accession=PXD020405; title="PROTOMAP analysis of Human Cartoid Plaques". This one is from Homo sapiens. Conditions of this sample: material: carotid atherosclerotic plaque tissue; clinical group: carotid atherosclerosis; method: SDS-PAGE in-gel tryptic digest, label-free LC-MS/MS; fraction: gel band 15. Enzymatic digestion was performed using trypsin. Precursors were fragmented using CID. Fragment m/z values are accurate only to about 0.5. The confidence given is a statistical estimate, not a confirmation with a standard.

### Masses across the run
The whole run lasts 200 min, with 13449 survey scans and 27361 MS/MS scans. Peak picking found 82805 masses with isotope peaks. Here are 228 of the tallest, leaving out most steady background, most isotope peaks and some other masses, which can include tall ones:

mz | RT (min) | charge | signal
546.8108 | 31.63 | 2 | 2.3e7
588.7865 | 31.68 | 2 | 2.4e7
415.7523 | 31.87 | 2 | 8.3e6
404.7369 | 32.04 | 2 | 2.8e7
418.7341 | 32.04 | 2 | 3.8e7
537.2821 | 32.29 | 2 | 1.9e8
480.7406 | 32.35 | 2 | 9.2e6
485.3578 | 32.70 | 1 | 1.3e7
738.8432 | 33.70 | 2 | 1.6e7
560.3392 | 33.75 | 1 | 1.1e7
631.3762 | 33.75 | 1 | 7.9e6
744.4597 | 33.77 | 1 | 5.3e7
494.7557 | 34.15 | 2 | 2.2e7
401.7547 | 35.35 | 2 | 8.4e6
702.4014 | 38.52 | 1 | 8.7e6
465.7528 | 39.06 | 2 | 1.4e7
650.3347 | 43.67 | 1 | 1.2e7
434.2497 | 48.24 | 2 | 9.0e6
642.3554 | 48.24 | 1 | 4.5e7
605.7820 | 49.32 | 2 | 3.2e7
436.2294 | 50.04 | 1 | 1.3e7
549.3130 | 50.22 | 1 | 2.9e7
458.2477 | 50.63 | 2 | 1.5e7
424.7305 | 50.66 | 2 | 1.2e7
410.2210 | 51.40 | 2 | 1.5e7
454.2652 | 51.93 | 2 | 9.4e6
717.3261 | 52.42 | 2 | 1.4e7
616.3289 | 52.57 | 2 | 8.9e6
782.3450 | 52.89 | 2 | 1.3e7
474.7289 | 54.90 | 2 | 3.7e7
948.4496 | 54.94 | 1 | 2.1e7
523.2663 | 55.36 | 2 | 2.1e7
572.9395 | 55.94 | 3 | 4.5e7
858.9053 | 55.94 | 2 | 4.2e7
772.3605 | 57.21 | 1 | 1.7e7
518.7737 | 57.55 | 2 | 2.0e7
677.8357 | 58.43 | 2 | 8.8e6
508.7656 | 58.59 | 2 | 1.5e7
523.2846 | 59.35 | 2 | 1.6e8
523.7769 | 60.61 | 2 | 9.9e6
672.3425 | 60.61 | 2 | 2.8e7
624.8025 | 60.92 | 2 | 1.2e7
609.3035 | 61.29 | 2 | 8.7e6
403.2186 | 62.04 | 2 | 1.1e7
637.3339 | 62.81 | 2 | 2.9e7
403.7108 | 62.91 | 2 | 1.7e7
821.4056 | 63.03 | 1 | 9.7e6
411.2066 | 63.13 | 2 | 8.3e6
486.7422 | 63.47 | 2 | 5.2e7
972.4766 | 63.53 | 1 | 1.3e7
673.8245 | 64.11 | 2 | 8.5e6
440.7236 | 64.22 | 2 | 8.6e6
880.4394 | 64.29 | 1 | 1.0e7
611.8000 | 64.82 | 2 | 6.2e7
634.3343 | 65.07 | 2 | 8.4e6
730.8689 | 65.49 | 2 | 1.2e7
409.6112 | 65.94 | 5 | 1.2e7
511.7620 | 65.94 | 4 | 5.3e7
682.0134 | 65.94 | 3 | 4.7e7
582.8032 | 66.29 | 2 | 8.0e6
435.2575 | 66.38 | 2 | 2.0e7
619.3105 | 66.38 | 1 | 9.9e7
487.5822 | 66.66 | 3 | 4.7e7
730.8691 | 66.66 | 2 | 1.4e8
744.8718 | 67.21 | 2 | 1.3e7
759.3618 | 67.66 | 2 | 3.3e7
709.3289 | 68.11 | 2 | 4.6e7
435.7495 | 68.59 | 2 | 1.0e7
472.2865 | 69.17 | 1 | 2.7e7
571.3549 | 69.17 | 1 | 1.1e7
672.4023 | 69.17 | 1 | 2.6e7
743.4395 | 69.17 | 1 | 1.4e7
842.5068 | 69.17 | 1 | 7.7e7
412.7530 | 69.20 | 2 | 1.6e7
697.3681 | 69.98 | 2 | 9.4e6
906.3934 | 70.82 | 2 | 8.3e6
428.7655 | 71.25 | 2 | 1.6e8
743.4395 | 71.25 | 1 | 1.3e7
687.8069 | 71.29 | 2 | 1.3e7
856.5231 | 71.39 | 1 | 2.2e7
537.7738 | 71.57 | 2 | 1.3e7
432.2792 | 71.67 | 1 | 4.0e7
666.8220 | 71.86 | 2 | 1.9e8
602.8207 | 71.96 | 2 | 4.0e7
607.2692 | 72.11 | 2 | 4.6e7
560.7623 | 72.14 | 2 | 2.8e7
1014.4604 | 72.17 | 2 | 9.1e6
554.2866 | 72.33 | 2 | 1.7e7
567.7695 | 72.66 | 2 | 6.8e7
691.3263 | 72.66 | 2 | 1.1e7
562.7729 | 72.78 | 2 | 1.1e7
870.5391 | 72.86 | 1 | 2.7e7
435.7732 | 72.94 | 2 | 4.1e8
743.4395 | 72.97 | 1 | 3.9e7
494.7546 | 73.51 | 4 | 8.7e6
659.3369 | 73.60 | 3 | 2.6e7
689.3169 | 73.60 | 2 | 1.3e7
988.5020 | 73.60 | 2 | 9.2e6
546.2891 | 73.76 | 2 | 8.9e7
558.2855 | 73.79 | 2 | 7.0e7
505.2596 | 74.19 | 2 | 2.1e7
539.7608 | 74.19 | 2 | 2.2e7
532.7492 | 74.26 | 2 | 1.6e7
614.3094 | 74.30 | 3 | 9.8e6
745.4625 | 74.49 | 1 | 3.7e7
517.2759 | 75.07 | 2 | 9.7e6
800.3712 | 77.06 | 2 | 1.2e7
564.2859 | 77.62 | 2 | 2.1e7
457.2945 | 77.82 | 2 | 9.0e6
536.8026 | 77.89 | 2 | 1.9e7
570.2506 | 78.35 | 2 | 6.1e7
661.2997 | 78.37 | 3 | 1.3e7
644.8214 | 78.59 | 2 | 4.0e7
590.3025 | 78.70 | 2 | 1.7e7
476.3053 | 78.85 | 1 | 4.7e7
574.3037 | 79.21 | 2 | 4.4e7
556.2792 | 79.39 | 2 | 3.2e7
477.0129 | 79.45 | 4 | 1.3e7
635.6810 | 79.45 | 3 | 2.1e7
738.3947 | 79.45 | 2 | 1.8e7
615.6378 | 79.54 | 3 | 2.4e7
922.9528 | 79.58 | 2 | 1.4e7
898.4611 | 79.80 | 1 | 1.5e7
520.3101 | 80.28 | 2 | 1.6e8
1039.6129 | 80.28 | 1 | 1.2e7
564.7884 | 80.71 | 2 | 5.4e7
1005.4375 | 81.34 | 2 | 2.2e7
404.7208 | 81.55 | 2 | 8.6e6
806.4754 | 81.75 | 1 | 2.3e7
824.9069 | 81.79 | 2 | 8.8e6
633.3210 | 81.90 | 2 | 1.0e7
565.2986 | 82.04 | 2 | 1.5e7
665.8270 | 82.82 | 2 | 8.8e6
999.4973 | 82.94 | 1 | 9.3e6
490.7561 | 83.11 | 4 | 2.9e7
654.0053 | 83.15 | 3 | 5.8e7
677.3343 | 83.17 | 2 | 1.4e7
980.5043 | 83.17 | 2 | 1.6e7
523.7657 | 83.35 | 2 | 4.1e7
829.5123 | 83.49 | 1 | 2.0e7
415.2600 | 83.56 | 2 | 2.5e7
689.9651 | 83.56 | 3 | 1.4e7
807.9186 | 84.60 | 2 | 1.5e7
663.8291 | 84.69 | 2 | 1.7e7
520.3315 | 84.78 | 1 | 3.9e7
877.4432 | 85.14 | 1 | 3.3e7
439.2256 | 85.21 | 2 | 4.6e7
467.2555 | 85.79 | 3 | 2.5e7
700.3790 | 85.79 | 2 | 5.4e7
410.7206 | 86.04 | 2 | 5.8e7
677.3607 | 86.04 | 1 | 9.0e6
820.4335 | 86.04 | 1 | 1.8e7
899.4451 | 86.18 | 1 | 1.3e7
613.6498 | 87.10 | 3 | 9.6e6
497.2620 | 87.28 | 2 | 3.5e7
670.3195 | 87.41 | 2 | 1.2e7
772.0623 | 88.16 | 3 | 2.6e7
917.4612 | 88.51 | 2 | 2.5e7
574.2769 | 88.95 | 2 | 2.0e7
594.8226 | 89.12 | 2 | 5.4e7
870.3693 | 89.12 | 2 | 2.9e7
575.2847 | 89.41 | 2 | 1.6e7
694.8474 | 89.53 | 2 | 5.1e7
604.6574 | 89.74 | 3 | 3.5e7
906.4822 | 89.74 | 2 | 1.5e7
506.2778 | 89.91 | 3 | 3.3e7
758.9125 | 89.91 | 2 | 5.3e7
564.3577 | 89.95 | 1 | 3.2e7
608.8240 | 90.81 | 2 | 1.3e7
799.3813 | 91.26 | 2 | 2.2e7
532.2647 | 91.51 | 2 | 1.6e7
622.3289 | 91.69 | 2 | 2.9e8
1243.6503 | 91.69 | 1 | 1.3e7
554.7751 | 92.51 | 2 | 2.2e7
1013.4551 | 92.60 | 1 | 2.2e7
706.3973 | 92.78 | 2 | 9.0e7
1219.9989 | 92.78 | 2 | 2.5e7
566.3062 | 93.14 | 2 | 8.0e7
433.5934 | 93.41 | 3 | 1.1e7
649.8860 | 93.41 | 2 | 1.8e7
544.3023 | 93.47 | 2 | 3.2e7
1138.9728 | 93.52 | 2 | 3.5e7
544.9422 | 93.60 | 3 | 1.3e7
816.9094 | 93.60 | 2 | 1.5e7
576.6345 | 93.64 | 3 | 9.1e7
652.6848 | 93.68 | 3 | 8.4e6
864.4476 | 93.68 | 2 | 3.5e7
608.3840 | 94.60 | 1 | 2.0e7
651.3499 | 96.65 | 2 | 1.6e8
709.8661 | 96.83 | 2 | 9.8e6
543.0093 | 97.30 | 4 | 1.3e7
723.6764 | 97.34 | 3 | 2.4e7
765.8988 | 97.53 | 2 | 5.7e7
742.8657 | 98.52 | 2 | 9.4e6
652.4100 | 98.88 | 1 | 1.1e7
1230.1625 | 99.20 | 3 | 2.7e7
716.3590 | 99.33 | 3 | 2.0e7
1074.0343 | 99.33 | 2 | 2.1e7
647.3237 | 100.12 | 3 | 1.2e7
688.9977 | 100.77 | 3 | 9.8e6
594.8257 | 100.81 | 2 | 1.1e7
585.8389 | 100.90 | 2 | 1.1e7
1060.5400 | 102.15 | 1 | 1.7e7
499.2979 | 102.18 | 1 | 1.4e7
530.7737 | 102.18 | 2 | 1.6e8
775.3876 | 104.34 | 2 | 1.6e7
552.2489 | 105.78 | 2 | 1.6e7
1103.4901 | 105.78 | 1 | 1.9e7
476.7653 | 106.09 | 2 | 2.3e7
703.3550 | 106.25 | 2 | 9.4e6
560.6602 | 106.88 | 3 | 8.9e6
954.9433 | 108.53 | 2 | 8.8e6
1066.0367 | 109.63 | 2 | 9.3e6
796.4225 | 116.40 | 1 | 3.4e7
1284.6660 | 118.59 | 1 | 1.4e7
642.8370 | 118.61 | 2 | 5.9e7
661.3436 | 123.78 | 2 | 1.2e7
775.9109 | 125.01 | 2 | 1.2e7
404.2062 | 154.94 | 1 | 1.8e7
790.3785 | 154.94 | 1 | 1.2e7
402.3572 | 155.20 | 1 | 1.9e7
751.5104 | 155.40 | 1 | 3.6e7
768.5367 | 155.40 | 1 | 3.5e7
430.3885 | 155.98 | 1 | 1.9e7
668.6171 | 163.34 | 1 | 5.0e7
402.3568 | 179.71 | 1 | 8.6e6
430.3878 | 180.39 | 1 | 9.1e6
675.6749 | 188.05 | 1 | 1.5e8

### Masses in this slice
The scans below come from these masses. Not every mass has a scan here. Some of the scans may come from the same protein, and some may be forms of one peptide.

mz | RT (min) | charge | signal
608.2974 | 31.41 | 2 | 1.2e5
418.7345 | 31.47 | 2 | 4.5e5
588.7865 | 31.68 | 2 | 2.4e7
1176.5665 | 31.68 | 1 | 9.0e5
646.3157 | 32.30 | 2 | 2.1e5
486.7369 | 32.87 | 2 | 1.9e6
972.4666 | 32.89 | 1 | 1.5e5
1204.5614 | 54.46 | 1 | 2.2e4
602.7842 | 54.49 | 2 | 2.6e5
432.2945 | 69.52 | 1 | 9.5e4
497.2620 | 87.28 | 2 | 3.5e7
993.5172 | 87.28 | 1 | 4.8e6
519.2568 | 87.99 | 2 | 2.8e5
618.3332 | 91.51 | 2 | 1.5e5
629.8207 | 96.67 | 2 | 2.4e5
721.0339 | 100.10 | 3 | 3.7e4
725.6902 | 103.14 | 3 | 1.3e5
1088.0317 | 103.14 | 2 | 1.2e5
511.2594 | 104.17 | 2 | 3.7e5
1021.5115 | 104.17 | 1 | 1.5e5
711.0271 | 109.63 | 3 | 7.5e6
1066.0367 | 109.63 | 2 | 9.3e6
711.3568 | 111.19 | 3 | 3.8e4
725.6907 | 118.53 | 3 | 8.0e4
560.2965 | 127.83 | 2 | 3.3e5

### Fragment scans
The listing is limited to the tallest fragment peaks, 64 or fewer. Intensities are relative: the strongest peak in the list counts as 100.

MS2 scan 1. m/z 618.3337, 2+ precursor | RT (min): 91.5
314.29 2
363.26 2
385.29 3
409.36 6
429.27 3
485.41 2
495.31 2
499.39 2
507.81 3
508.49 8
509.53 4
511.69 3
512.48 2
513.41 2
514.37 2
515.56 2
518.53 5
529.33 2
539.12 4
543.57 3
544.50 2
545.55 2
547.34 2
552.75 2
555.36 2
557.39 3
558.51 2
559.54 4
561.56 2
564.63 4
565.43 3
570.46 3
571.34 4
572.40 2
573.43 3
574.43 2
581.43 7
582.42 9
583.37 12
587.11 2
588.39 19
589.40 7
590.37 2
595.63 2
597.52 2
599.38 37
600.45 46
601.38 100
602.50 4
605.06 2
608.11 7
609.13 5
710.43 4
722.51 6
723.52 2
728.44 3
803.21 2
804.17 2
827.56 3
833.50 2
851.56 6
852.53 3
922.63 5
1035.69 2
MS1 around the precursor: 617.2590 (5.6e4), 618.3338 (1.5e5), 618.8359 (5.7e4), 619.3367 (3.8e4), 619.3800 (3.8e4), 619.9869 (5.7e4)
Putative peptide: AELAETIVYAR [high]
Protein: Coiled-coil domain-containing protein 3 (CCDC3, Q9BQI4)
Fragment annotation:
314.29: b3
385.29: b4
409.36: y3
508.49: y4
514.37: b5
710.43: b7-H2O
722.51: y6
723.52: y6 M+1
728.44: b7
827.56: b8
851.56: y7
852.53: y7 M+1
922.63: y8
1035.69: y9

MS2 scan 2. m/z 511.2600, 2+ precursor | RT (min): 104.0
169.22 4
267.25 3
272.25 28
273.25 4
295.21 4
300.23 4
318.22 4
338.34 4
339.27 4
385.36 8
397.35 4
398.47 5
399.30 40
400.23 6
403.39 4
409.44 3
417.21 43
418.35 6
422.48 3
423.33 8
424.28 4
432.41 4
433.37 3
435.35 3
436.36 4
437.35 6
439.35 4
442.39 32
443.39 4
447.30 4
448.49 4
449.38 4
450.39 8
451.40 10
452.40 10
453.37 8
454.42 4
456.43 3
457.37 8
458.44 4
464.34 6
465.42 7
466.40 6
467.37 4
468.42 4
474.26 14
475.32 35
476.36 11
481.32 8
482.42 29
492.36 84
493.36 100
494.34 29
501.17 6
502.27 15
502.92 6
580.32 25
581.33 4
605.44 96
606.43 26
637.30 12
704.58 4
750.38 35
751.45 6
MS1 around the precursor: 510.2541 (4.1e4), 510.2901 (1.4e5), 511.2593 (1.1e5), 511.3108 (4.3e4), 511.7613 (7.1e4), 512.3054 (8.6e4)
Putative peptide: (fo)-GMTVYGLPR [fairly high]
Protein: Calponin-1 (CNN1, P51911)
Fragment annotation:
272.25: y2
300.23: b3-H2O
318.22: b3
385.36: y3
399.30: b4-H2O
400.23: b4-H2O M+1
417.21: b4
418.35: b4 M+1
442.39: y4
443.39: y4 M+1
502.27: p-H2O 2+
580.32: b5
581.33: b5 M+1
605.44: y5
606.43: y5 M+1
637.30: b6
750.38: b7
751.45: b7 M+1

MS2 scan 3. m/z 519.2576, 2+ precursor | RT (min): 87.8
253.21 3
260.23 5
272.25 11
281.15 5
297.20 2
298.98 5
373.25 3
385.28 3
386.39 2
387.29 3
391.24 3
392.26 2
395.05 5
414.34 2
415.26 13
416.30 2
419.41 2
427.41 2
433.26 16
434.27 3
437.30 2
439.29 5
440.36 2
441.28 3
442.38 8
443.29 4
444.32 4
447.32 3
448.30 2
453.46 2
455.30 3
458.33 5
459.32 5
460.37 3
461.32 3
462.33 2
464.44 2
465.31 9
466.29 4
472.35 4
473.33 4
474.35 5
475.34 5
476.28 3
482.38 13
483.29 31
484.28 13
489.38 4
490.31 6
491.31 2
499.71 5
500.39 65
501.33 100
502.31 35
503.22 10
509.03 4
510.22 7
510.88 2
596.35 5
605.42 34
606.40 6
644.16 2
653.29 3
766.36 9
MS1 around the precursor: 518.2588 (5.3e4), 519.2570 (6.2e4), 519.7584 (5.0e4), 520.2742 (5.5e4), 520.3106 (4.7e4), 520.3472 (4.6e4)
Relative to scan 2, the neutral mass is about 16.00 Da heavier. The peaks in common include that scan's y2, y3, y4 and y5. Moved by the same mass: scan 2's b4 to 433.26, b5 to 596.35, b6 to 653.29, b7 to 766.36.
Putative peptide: (fo)-GM(ox)TVYGLPR [fairly high]
Protein: Calponin-1 (CNN1, P51911)
Fragment annotation:
272.25: y2
385.28: y3
415.26: b4-H2O
416.30: b4-H2O M+1
433.26: b4
434.27: b4 M+1
442.38: y4
596.35: b5
605.42: y5
606.40: y5 M+1
653.29: b6
766.36: b7

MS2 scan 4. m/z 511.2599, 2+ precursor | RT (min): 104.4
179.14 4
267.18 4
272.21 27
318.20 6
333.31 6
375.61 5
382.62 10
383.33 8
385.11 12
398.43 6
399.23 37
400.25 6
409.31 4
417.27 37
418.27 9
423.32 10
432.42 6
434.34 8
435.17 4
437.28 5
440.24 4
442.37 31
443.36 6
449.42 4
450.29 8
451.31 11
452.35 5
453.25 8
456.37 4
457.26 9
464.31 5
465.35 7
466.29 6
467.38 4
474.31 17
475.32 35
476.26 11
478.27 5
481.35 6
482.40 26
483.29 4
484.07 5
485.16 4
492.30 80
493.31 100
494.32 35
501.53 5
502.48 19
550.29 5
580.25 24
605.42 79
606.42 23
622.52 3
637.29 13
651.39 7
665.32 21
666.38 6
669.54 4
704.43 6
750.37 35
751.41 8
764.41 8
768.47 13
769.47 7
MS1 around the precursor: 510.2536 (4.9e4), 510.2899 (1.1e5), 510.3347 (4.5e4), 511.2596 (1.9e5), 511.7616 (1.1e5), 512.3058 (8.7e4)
The same precursor as scan 2 and at about the same time. Shared peaks include that scan's b3, b4, b5, b6, b7, y2, y4 and y5.
Putative peptide: (fo)-GMTVYGLPR [fairly high]
Protein: Calponin-1 (CNN1, P51911)
Fragment annotation:
272.21: y2
318.20: b3
399.23: b4-H2O
400.25: b4-H2O M+1
417.27: b4
418.27: b4 M+1
442.37: y4
443.36: y4 M+1
502.48: p-H2O 2+
580.25: b5
605.42: y5
606.42: y5 M+1
637.29: b6
704.43: y6
750.37: b7
751.41: b7 M+1

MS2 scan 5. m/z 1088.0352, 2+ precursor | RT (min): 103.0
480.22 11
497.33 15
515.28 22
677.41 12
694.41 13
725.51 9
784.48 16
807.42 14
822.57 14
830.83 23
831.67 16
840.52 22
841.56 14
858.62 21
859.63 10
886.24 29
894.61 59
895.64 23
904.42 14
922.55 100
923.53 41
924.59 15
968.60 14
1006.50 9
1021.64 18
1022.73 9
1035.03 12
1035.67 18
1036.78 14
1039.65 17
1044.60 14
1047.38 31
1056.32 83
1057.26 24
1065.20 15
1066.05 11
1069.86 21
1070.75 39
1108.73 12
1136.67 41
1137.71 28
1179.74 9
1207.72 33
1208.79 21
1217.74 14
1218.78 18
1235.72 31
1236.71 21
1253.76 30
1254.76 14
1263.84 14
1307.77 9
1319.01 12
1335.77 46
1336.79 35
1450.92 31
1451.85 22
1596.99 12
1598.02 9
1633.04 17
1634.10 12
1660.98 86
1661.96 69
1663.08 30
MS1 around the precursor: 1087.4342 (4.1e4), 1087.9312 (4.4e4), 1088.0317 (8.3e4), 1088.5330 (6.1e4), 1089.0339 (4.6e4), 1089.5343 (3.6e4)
Putative peptide: LGTDQPLDQATIS(fo)LQM(ox)GTNK [fairly high]
Protein: Calponin-1 (CNN1, P51911)
Fragment annotation:
497.33: b5-H2O
515.28: b5
677.41: y6-NH3
694.41: y6
725.51: b7
807.42: y7
822.57: b8-H2O
840.52: b8
841.56: b8 M+1
922.55: y8
923.53: y8 M+1
968.60: b9
1021.64: b10-H2O
1022.73: b10-H2O M+1
1035.67: y9
1036.78: y9 M+1
1039.65: b10
1136.67: y10
1137.71: y10 M+1
1207.72: y11
1208.79: y11 M+1
1235.72: b12-H2O
1253.76: b12
1254.76: b12 M+1
1335.77: y12
1336.79: y12 M+1
1450.92: y13
1451.85: y13 M+1
1660.98: y15
1661.96: y15 M+1

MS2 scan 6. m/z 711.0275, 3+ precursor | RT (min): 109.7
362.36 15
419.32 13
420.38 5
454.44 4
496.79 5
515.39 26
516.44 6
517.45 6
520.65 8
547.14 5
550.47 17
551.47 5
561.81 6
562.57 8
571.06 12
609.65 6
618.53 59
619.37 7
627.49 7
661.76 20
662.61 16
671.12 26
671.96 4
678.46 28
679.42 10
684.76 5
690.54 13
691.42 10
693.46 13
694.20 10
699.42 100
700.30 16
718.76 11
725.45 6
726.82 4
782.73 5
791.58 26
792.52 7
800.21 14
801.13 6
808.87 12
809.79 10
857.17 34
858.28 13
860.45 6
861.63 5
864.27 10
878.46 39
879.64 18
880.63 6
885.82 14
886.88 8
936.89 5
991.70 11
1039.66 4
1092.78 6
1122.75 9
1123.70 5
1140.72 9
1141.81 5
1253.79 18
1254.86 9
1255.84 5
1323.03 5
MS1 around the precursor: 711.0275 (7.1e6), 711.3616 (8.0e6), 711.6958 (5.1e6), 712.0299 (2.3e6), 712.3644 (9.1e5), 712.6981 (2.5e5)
Against scan 5, the neutral mass is about 44.00 Da lighter. Shared peaks include scan 5's b5, b7, b10 and b12. Moved by the same mass: scan 5's y8 to 878.46, y9 to 991.70, y10 to 1092.78.
Putative peptide: LGTDQPLDQATISLQMGTNK [high]
Protein: Calponin-1 (CNN1, P51911)
Fragment annotation:
362.36: y3
419.32: y4
420.38: y4 M+1
515.39: b5
516.44: b5 M+1
520.65: b10 2+
547.14: y10 2+
550.47: y5
551.47: y5 M+1
571.06: b11 2+
618.53: b12-H2O 2+
627.49: b12 2+
671.12: b13 2+
678.46: y6
679.42: y6 M+1
718.76: b14-H2O 2+
725.45: b7
782.73: b15-H2O 2+
791.58: y7
792.52: y7 M+1
800.21: y15-H2O 2+
808.87: y15 2+
857.17: b16 2+
864.27: y16-H2O 2+
878.46: y8
879.64: y8 M+1
885.82: b17 2+
991.70: y9
1039.66: b10
1092.78: y10
1140.72: b11
1141.81: b11 M+1
1253.79: b12
1254.86: b12 M+1

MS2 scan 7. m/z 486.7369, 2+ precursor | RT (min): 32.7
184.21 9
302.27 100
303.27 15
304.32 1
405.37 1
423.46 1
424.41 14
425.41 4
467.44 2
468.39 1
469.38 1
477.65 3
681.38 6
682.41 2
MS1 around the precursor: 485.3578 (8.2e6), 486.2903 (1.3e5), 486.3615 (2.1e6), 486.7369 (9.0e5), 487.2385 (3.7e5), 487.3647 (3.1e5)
Putative peptide: YKEEFEK [fairly high]
Protein: LIM and SH3 domain protein 1 (LASP1, Q14847)
Fragment annotation:
477.65: p-H2O 2+
681.38: y5
682.41: y5 M+1

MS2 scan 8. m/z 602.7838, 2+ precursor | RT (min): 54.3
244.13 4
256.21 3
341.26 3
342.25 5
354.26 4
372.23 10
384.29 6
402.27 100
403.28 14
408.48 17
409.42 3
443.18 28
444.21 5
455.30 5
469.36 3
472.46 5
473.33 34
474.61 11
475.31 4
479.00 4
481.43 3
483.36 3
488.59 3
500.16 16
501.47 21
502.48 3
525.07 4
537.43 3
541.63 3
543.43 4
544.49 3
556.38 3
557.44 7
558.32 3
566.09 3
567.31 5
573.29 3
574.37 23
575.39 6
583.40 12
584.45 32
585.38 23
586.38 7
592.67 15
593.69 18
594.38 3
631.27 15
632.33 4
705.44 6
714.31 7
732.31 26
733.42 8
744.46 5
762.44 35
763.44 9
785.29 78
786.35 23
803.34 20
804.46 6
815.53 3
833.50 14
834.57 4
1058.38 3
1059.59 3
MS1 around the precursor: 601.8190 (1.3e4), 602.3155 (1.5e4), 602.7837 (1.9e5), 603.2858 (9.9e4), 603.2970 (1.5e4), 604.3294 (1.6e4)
Putative peptide: (fo)-GASQAGMTAPGTK [fairly high]
Protein: Calponin-1 (CNN1, P51911)
Fragment annotation:
244.13: b3
354.26: b4-H2O
372.23: b4
384.29: y4-H2O
402.27: y4
403.28: y4 M+1
408.48: y9-H2O 2+
443.18: b5
444.21: b5 M+1
455.30: y5-H2O
473.33: y5
500.16: b6
556.38: y6-H2O
574.37: y6
575.39: y6 M+1
593.69: p-H2O 2+
631.27: b7
632.33: b7 M+1
705.44: y7
714.31: b8-H2O
732.31: b8
733.42: b8 M+1
744.46: y8-H2O
762.44: y8
763.44: y8 M+1
785.29: b9-H2O
803.34: b9
804.46: b9 M+1
815.53: y9-H2O
833.50: y9
834.57: y9 M+1

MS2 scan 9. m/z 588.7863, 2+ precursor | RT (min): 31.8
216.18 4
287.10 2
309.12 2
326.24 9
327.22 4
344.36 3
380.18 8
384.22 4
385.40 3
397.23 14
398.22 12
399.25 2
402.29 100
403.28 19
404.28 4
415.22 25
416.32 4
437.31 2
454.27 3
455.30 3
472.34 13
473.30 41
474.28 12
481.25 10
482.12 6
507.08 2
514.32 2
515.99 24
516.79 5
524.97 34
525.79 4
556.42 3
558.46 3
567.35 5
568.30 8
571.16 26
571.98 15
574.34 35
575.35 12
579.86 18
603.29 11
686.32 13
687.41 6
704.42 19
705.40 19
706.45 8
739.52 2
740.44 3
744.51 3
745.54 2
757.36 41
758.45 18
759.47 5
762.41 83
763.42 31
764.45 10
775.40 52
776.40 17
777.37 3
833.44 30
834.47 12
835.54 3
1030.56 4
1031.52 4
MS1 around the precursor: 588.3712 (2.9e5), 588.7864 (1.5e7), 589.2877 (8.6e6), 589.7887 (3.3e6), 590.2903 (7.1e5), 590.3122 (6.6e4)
Against scan 8, this peptide measures about 28.00 Da lighter. Shared peaks include that scan's y4, y5, y6, y7, y8 and y9. Shifted by that mass: that scan's b3 to 216.18, b5 to 415.22, b6 to 472.34, b7 to 603.29, b8 to 704.42.
Putative peptide: GASQAGMTAPGTK [high]
Protein: Calponin-1 (CNN1, P51911)
Fragment annotation:
216.18: b3
326.24: b4-H2O
384.22: y4-H2O
397.23: b5-H2O
402.29: y4
403.28: y4 M+1
415.22: b5
416.32: b5 M+1
454.27: b6-H2O
472.34: b6
473.30: y5
474.28: y5 M+1
481.25: y10 2+
524.97: y11 2+
556.42: y6-H2O
574.34: y6
575.35: y6 M+1
579.86: p-H2O 2+
603.29: b7
686.32: b8-H2O
704.42: b8
705.40: y7
706.45: y7 M+1
757.36: b9-H2O
758.45: b9-H2O M+1
762.41: y8
763.42: y8 M+1
775.40: b9
776.40: b9 M+1
833.44: y9
834.47: y9 M+1

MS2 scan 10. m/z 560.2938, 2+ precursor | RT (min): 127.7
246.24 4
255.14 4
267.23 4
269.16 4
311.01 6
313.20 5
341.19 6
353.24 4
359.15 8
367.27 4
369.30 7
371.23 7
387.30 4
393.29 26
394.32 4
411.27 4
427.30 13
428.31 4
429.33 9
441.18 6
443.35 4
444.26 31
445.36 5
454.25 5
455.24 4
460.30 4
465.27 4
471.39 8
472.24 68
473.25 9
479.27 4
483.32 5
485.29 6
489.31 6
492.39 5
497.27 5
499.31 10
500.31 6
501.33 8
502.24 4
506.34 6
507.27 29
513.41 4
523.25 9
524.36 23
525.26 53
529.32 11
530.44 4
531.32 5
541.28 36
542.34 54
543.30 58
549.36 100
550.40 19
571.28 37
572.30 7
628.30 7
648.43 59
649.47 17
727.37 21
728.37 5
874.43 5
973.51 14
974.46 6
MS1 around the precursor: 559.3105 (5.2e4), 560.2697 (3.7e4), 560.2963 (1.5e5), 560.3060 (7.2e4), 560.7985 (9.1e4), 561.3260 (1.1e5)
Putative peptide: GSNELM(ox)ILAR [low]
Fragment annotation:
246.24: y2
341.19: y3-H2O
359.15: y3
371.23: b4-NH3
454.25: y4-H2O
472.24: y4
473.25: y4 M+1
483.32: b5-H2O
501.33: b5
502.24: b5 M+1
648.43: b6
649.47: b6 M+1
874.43: b8

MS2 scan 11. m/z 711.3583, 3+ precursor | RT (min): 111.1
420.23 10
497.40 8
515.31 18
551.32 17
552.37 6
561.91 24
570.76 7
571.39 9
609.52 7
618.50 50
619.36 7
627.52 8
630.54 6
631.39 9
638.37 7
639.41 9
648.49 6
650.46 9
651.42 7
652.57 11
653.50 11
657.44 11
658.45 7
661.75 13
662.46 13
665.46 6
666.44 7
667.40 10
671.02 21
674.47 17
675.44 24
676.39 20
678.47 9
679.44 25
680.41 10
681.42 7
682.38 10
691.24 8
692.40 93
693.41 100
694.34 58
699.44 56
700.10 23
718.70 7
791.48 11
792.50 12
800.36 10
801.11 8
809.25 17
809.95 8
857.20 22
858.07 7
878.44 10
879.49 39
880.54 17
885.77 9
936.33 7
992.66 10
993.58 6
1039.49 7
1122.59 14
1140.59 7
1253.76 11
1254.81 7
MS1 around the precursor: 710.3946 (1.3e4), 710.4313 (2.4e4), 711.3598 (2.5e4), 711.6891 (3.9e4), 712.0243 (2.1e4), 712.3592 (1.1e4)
Against scan 6, this peptide measures about 0.99 Da heavier. The peaks in common include that scan's b10, b11, b11 2+, b12, b12 2+, b13 2+, b16 2+ and b17 2+.
Putative peptide: LGTDQPLDQATISLQMGTN(deam)K [fairly high]
Protein: Calponin-1 (CNN1, P51911)
Fragment annotation:
420.23: y4
515.31: b5
551.32: y5
552.37: y5 M+1
561.91: b11-H2O 2+
570.76: b11 2+
618.50: b12-H2O 2+
627.52: b12 2+
671.02: b13 2+
679.44: y6
680.41: y6 M+1
791.48: b15 2+
792.50: y7
857.20: b16 2+
879.49: y8
880.54: y8 M+1
885.77: b17 2+
992.66: y9
1039.49: b10
1122.59: b11-H2O
1140.59: b11
1253.76: b12
1254.81: b12 M+1

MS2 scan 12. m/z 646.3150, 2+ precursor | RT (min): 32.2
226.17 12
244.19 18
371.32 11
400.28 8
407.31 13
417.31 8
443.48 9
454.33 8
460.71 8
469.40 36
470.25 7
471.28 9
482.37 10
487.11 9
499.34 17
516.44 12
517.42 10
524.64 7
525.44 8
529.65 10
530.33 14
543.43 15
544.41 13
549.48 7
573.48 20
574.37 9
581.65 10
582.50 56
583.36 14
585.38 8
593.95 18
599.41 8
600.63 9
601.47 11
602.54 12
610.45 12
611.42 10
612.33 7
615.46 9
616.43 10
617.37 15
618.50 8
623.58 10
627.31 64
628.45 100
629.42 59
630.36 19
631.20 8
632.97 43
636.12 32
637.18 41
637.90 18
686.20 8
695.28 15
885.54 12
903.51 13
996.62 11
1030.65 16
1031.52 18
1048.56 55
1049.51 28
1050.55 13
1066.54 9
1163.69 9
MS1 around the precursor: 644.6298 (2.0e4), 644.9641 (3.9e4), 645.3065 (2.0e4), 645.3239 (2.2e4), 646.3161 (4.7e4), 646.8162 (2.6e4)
Putative peptide: KPYC(pam)NAHYPK [medium]
Protein: LIM and SH3 domain protein 1 (LASP1, Q14847) (or a close relative), if the peptide is right
Fragment annotation:
226.17: b2
244.19: y2
371.32: b3-H2O
407.31: y3
582.50: y9 2+
615.46: y5
637.18: p-H2O 2+
885.54: b7
903.51: y7
1030.65: b8-H2O
1031.52: b8-NH3
1048.56: b8
1049.51: b8 M+1
1066.54: y8
1163.69: y9

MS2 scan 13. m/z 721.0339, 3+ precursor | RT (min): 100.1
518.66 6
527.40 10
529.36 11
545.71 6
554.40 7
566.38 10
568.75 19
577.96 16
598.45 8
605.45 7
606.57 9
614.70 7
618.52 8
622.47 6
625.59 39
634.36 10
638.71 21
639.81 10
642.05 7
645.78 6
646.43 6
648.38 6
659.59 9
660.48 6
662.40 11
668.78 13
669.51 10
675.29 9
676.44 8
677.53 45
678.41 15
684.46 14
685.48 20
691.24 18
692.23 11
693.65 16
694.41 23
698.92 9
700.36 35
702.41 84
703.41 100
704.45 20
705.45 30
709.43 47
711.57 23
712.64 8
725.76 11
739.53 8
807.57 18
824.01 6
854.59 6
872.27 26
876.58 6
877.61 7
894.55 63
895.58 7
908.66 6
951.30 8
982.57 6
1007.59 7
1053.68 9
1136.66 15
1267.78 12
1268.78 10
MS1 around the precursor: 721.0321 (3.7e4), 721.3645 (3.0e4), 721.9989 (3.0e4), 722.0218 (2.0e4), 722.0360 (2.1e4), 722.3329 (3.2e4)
Putative peptide: no confident match

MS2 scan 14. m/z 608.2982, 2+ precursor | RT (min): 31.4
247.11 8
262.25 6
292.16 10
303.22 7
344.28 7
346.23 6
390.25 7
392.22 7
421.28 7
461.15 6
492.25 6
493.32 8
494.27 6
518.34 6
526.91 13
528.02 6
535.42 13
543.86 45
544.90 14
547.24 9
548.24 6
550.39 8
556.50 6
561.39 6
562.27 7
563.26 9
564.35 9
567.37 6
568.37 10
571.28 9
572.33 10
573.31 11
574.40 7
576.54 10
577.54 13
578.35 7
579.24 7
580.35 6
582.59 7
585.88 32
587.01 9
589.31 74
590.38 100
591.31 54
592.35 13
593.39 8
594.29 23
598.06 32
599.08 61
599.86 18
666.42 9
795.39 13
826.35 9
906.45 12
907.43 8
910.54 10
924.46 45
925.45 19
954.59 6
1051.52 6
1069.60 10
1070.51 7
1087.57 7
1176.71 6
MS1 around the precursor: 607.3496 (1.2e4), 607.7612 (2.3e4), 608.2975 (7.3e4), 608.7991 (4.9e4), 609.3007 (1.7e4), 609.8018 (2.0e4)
Putative peptide: YKEEFEKN(deam)K [high]
Protein: LIM and SH3 domain protein 1 (LASP1, Q14847)
Fragment annotation:
262.25: y2
292.16: b2
390.25: y3
421.28: b3
526.91: y8 2+
535.42: b8 2+
550.39: b4
599.08: p-H2O 2+
666.42: y5
795.39: y6
826.35: b6
906.45: y7-H2O
924.46: y7
925.45: y7 M+1
954.59: b7
1051.52: b8-H2O
1069.60: b8
1070.51: b8 M+1

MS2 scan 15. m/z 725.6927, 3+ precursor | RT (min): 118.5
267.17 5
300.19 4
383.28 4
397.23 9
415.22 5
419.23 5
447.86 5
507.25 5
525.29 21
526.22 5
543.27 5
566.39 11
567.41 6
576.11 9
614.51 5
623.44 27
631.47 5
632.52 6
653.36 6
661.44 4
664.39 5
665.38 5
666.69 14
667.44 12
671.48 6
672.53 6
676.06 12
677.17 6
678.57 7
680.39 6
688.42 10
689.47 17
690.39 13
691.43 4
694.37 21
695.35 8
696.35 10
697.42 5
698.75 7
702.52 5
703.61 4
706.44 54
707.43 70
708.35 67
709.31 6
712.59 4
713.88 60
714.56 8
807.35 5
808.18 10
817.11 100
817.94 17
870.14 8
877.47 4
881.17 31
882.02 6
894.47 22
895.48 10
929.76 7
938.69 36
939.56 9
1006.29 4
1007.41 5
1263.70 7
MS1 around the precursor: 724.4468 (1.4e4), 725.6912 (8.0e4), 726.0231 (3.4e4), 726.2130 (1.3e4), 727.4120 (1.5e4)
Putative peptide: (fo)-LGTDQPLDQATISLQM(ox)GTNK [very low]
Protein: Calponin-1 (CNN1, P51911), if the peptide is right
Fragment annotation:
300.19: b3
397.23: b4-H2O
415.22: b4
419.23: y4
447.86: y8 2+
525.29: b5-H2O or b10-H2O 2+
543.27: b5
566.39: y5
576.11: b11-H2O 2+
623.44: b6-NH3
676.06: b13-H2O 2+
694.37: y6
695.35: y6 M+1
807.35: y7
808.18: y15-H2O 2+
817.11: y15 2+
870.14: b16-H2O 2+
877.47: y8-NH3
881.17: y16 2+
894.47: y8
895.48: y8 M+1
938.69: y17 2+
1263.70: b12-H2O

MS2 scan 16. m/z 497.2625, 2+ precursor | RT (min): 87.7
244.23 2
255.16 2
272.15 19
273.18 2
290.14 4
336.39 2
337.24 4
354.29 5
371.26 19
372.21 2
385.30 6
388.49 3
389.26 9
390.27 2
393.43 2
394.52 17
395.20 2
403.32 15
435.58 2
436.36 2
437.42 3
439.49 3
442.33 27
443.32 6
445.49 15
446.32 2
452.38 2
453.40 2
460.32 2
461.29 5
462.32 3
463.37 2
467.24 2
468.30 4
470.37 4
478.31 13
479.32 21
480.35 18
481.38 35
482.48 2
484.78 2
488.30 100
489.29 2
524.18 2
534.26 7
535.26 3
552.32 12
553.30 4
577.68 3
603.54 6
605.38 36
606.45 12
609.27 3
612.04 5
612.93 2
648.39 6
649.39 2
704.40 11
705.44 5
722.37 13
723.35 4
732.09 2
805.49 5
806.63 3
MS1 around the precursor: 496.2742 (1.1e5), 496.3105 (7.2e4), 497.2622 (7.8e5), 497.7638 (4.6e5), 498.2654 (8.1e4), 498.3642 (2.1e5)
Compared with scan 4, this peptide measures about 27.99 Da lighter. Recurring here: scan 4's y4, y5 and y6. Shifted by that mass: scan 4's b3 to 290.14, b4 to 389.26, b5 to 552.32, b6 to 609.27, b7 to 722.37.
Putative peptide: GMTVYGLPR [high]
Protein: Calponin-1 (CNN1, P51911)
Fragment annotation:
255.16: y2-NH3
272.15: b3-H2O or y2
290.14: b3
371.26: b4-H2O
372.21: b4-H2O M+1
385.30: y3
389.26: b4
390.27: b4 M+1
403.32: y7 2+
442.33: y4
443.32: y4 M+1
488.30: p-H2O 2+
534.26: b5-H2O
535.26: b5-H2O M+1
552.32: b5
553.30: b5 M+1
605.38: y5
606.45: y5 M+1
609.27: b6
704.40: y6
705.44: y6 M+1
722.37: b7
723.35: b7 M+1
805.49: y7
806.63: y7 M+1

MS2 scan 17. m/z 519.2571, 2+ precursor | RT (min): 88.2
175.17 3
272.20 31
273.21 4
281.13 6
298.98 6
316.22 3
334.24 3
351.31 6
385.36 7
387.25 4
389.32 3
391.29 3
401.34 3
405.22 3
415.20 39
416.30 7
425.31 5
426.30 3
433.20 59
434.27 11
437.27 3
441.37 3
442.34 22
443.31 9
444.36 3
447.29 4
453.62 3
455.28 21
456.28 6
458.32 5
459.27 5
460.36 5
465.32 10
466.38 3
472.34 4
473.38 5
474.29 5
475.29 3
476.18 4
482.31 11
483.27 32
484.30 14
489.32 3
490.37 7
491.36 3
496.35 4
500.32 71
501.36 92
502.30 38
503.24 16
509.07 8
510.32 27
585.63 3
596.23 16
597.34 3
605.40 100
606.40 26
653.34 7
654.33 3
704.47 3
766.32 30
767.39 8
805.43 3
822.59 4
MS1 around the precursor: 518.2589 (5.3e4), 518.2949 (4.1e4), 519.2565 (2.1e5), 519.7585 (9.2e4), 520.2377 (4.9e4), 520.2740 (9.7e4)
Same precursor as scan 3 and at about the same time. The peaks in common include that scan's b4, b5, b6, b7, y2, y3, y4 and y5.
Putative peptide: (fo)-GM(ox)TVYGLPR [fairly high]
Protein: Calponin-1 (CNN1, P51911)
Fragment annotation:
175.17: y1
272.20: y2
316.22: b3-H2O
334.24: b3
385.36: y3
405.22: a4
415.20: b4-H2O
416.30: b4-H2O M+1
425.31: y4-NH3
433.20: b4
434.27: b4 M+1
442.34: y4
443.31: y4 M+1
510.32: p-H2O 2+
596.23: b5
597.34: b5 M+1
605.40: y5
606.40: y5 M+1
653.34: b6
654.33: b6 M+1
704.47: y6
766.32: b7
767.39: b7 M+1
805.43: y7

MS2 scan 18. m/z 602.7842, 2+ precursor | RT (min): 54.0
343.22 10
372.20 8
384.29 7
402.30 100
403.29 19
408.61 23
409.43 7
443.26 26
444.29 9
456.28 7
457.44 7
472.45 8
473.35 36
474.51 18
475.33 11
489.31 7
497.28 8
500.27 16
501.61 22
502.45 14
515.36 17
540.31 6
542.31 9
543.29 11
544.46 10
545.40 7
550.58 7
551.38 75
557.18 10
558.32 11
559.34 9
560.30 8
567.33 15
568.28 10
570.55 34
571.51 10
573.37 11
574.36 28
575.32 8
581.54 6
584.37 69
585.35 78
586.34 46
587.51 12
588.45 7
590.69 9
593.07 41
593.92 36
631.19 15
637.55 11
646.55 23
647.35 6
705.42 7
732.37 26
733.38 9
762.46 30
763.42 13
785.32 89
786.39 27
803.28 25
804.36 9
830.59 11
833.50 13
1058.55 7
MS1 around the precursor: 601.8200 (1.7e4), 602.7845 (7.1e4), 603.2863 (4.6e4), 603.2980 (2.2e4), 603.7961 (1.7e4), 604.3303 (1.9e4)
Same precursor as scan 8 and at about the same time. Shared peaks include scan 8's b8, b9, y4, y5, y6, y7, y8 and y9.
Putative peptide: (fo)-GASQAGMTAPGTK [fairly high]
Protein: Calponin-1 (CNN1, P51911)
Fragment annotation:
372.20: b4
384.29: y4-H2O
402.30: y4
403.29: y4 M+1
443.26: b5
444.29: b5 M+1
456.28: y5-NH3
473.35: y5
500.27: b6
574.36: y6
575.32: y6 M+1
631.19: b7
705.42: y7
732.37: b8
733.38: b8 M+1
762.46: y8
763.42: y8 M+1
785.32: b9-H2O
803.28: b9
804.36: b9 M+1
833.50: y9
1058.55: b12

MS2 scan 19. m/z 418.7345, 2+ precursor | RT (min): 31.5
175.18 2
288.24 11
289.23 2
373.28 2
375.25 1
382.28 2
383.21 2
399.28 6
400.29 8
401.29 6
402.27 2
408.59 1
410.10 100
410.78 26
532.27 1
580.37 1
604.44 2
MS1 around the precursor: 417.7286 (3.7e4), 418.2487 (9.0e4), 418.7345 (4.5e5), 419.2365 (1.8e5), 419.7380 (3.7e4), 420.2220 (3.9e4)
Putative peptide: SSLNFLR [high]
Protein: Isoform 2 of Coiled-coil domain-containing protein 138 (CCDC138, Q96M89-2)
Fragment annotation:
288.24: b3 or y2
410.10: p-H2O 2+

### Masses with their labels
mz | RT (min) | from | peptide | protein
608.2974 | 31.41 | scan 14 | YKEEFEKN(deam)K | LASP1
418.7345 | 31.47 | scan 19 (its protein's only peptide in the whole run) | SSLNFLR | CCDC138 (rests on one peptide)
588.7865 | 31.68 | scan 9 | GASQAGMTAPGTK | CNN1
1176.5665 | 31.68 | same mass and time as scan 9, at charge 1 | GASQAGMTAPGTK | CNN1
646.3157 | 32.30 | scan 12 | KPYC(pam)NAHYPK (uncertain) | LASP1 (or a close relative), if the peptide is right
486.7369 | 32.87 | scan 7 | YKEEFEK | LASP1
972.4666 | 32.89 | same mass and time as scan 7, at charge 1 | YKEEFEK | LASP1
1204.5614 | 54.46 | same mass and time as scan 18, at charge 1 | (fo)-GASQAGMTAPGTK | CNN1
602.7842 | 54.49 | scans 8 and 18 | (fo)-GASQAGMTAPGTK | CNN1
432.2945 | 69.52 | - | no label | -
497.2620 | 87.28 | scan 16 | GMTVYGLPR | CNN1
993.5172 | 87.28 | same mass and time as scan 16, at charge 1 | GMTVYGLPR | CNN1
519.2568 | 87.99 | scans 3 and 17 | (fo)-GM(ox)TVYGLPR | CNN1
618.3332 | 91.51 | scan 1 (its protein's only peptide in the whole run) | AELAETIVYAR | CCDC3 (rests on one peptide)
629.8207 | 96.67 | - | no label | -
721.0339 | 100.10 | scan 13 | no label | -
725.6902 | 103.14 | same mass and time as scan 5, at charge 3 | LGTDQPLDQATIS(fo)LQM(ox)GTNK | CNN1
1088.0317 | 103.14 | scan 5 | LGTDQPLDQATIS(fo)LQM(ox)GTNK | CNN1
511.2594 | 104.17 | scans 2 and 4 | (fo)-GMTVYGLPR | CNN1
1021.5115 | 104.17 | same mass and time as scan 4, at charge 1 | (fo)-GMTVYGLPR | CNN1
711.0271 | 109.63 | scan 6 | LGTDQPLDQATISLQMGTNK | CNN1
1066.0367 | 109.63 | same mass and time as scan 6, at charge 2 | LGTDQPLDQATISLQMGTNK | CNN1
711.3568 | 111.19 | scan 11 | LGTDQPLDQATISLQMGTN(deam)K | CNN1
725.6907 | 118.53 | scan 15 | (fo)-LGTDQPLDQATISLQM(ox)GTNK (only a guess) | CNN1, if the peptide is right
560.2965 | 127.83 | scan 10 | GSNELM(ox)ILAR (uncertain) | -

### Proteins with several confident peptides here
- Scans 2, 3, 4, 5, 6, 8, 9, 11, 16, 17 and 18: 3 peptides of Calponin-1 (CNN1, P51911). These scans cover residues 193-225 and 257-265 of its 297 residues. Scan 15 may belong here too.
- Scans 7 and 14: 2 peptides of LIM and SH3 domain protein 1 (LASP1, Q14847). These scans cover residues 86-94 of its 261 residues. Scan 12 may belong here too.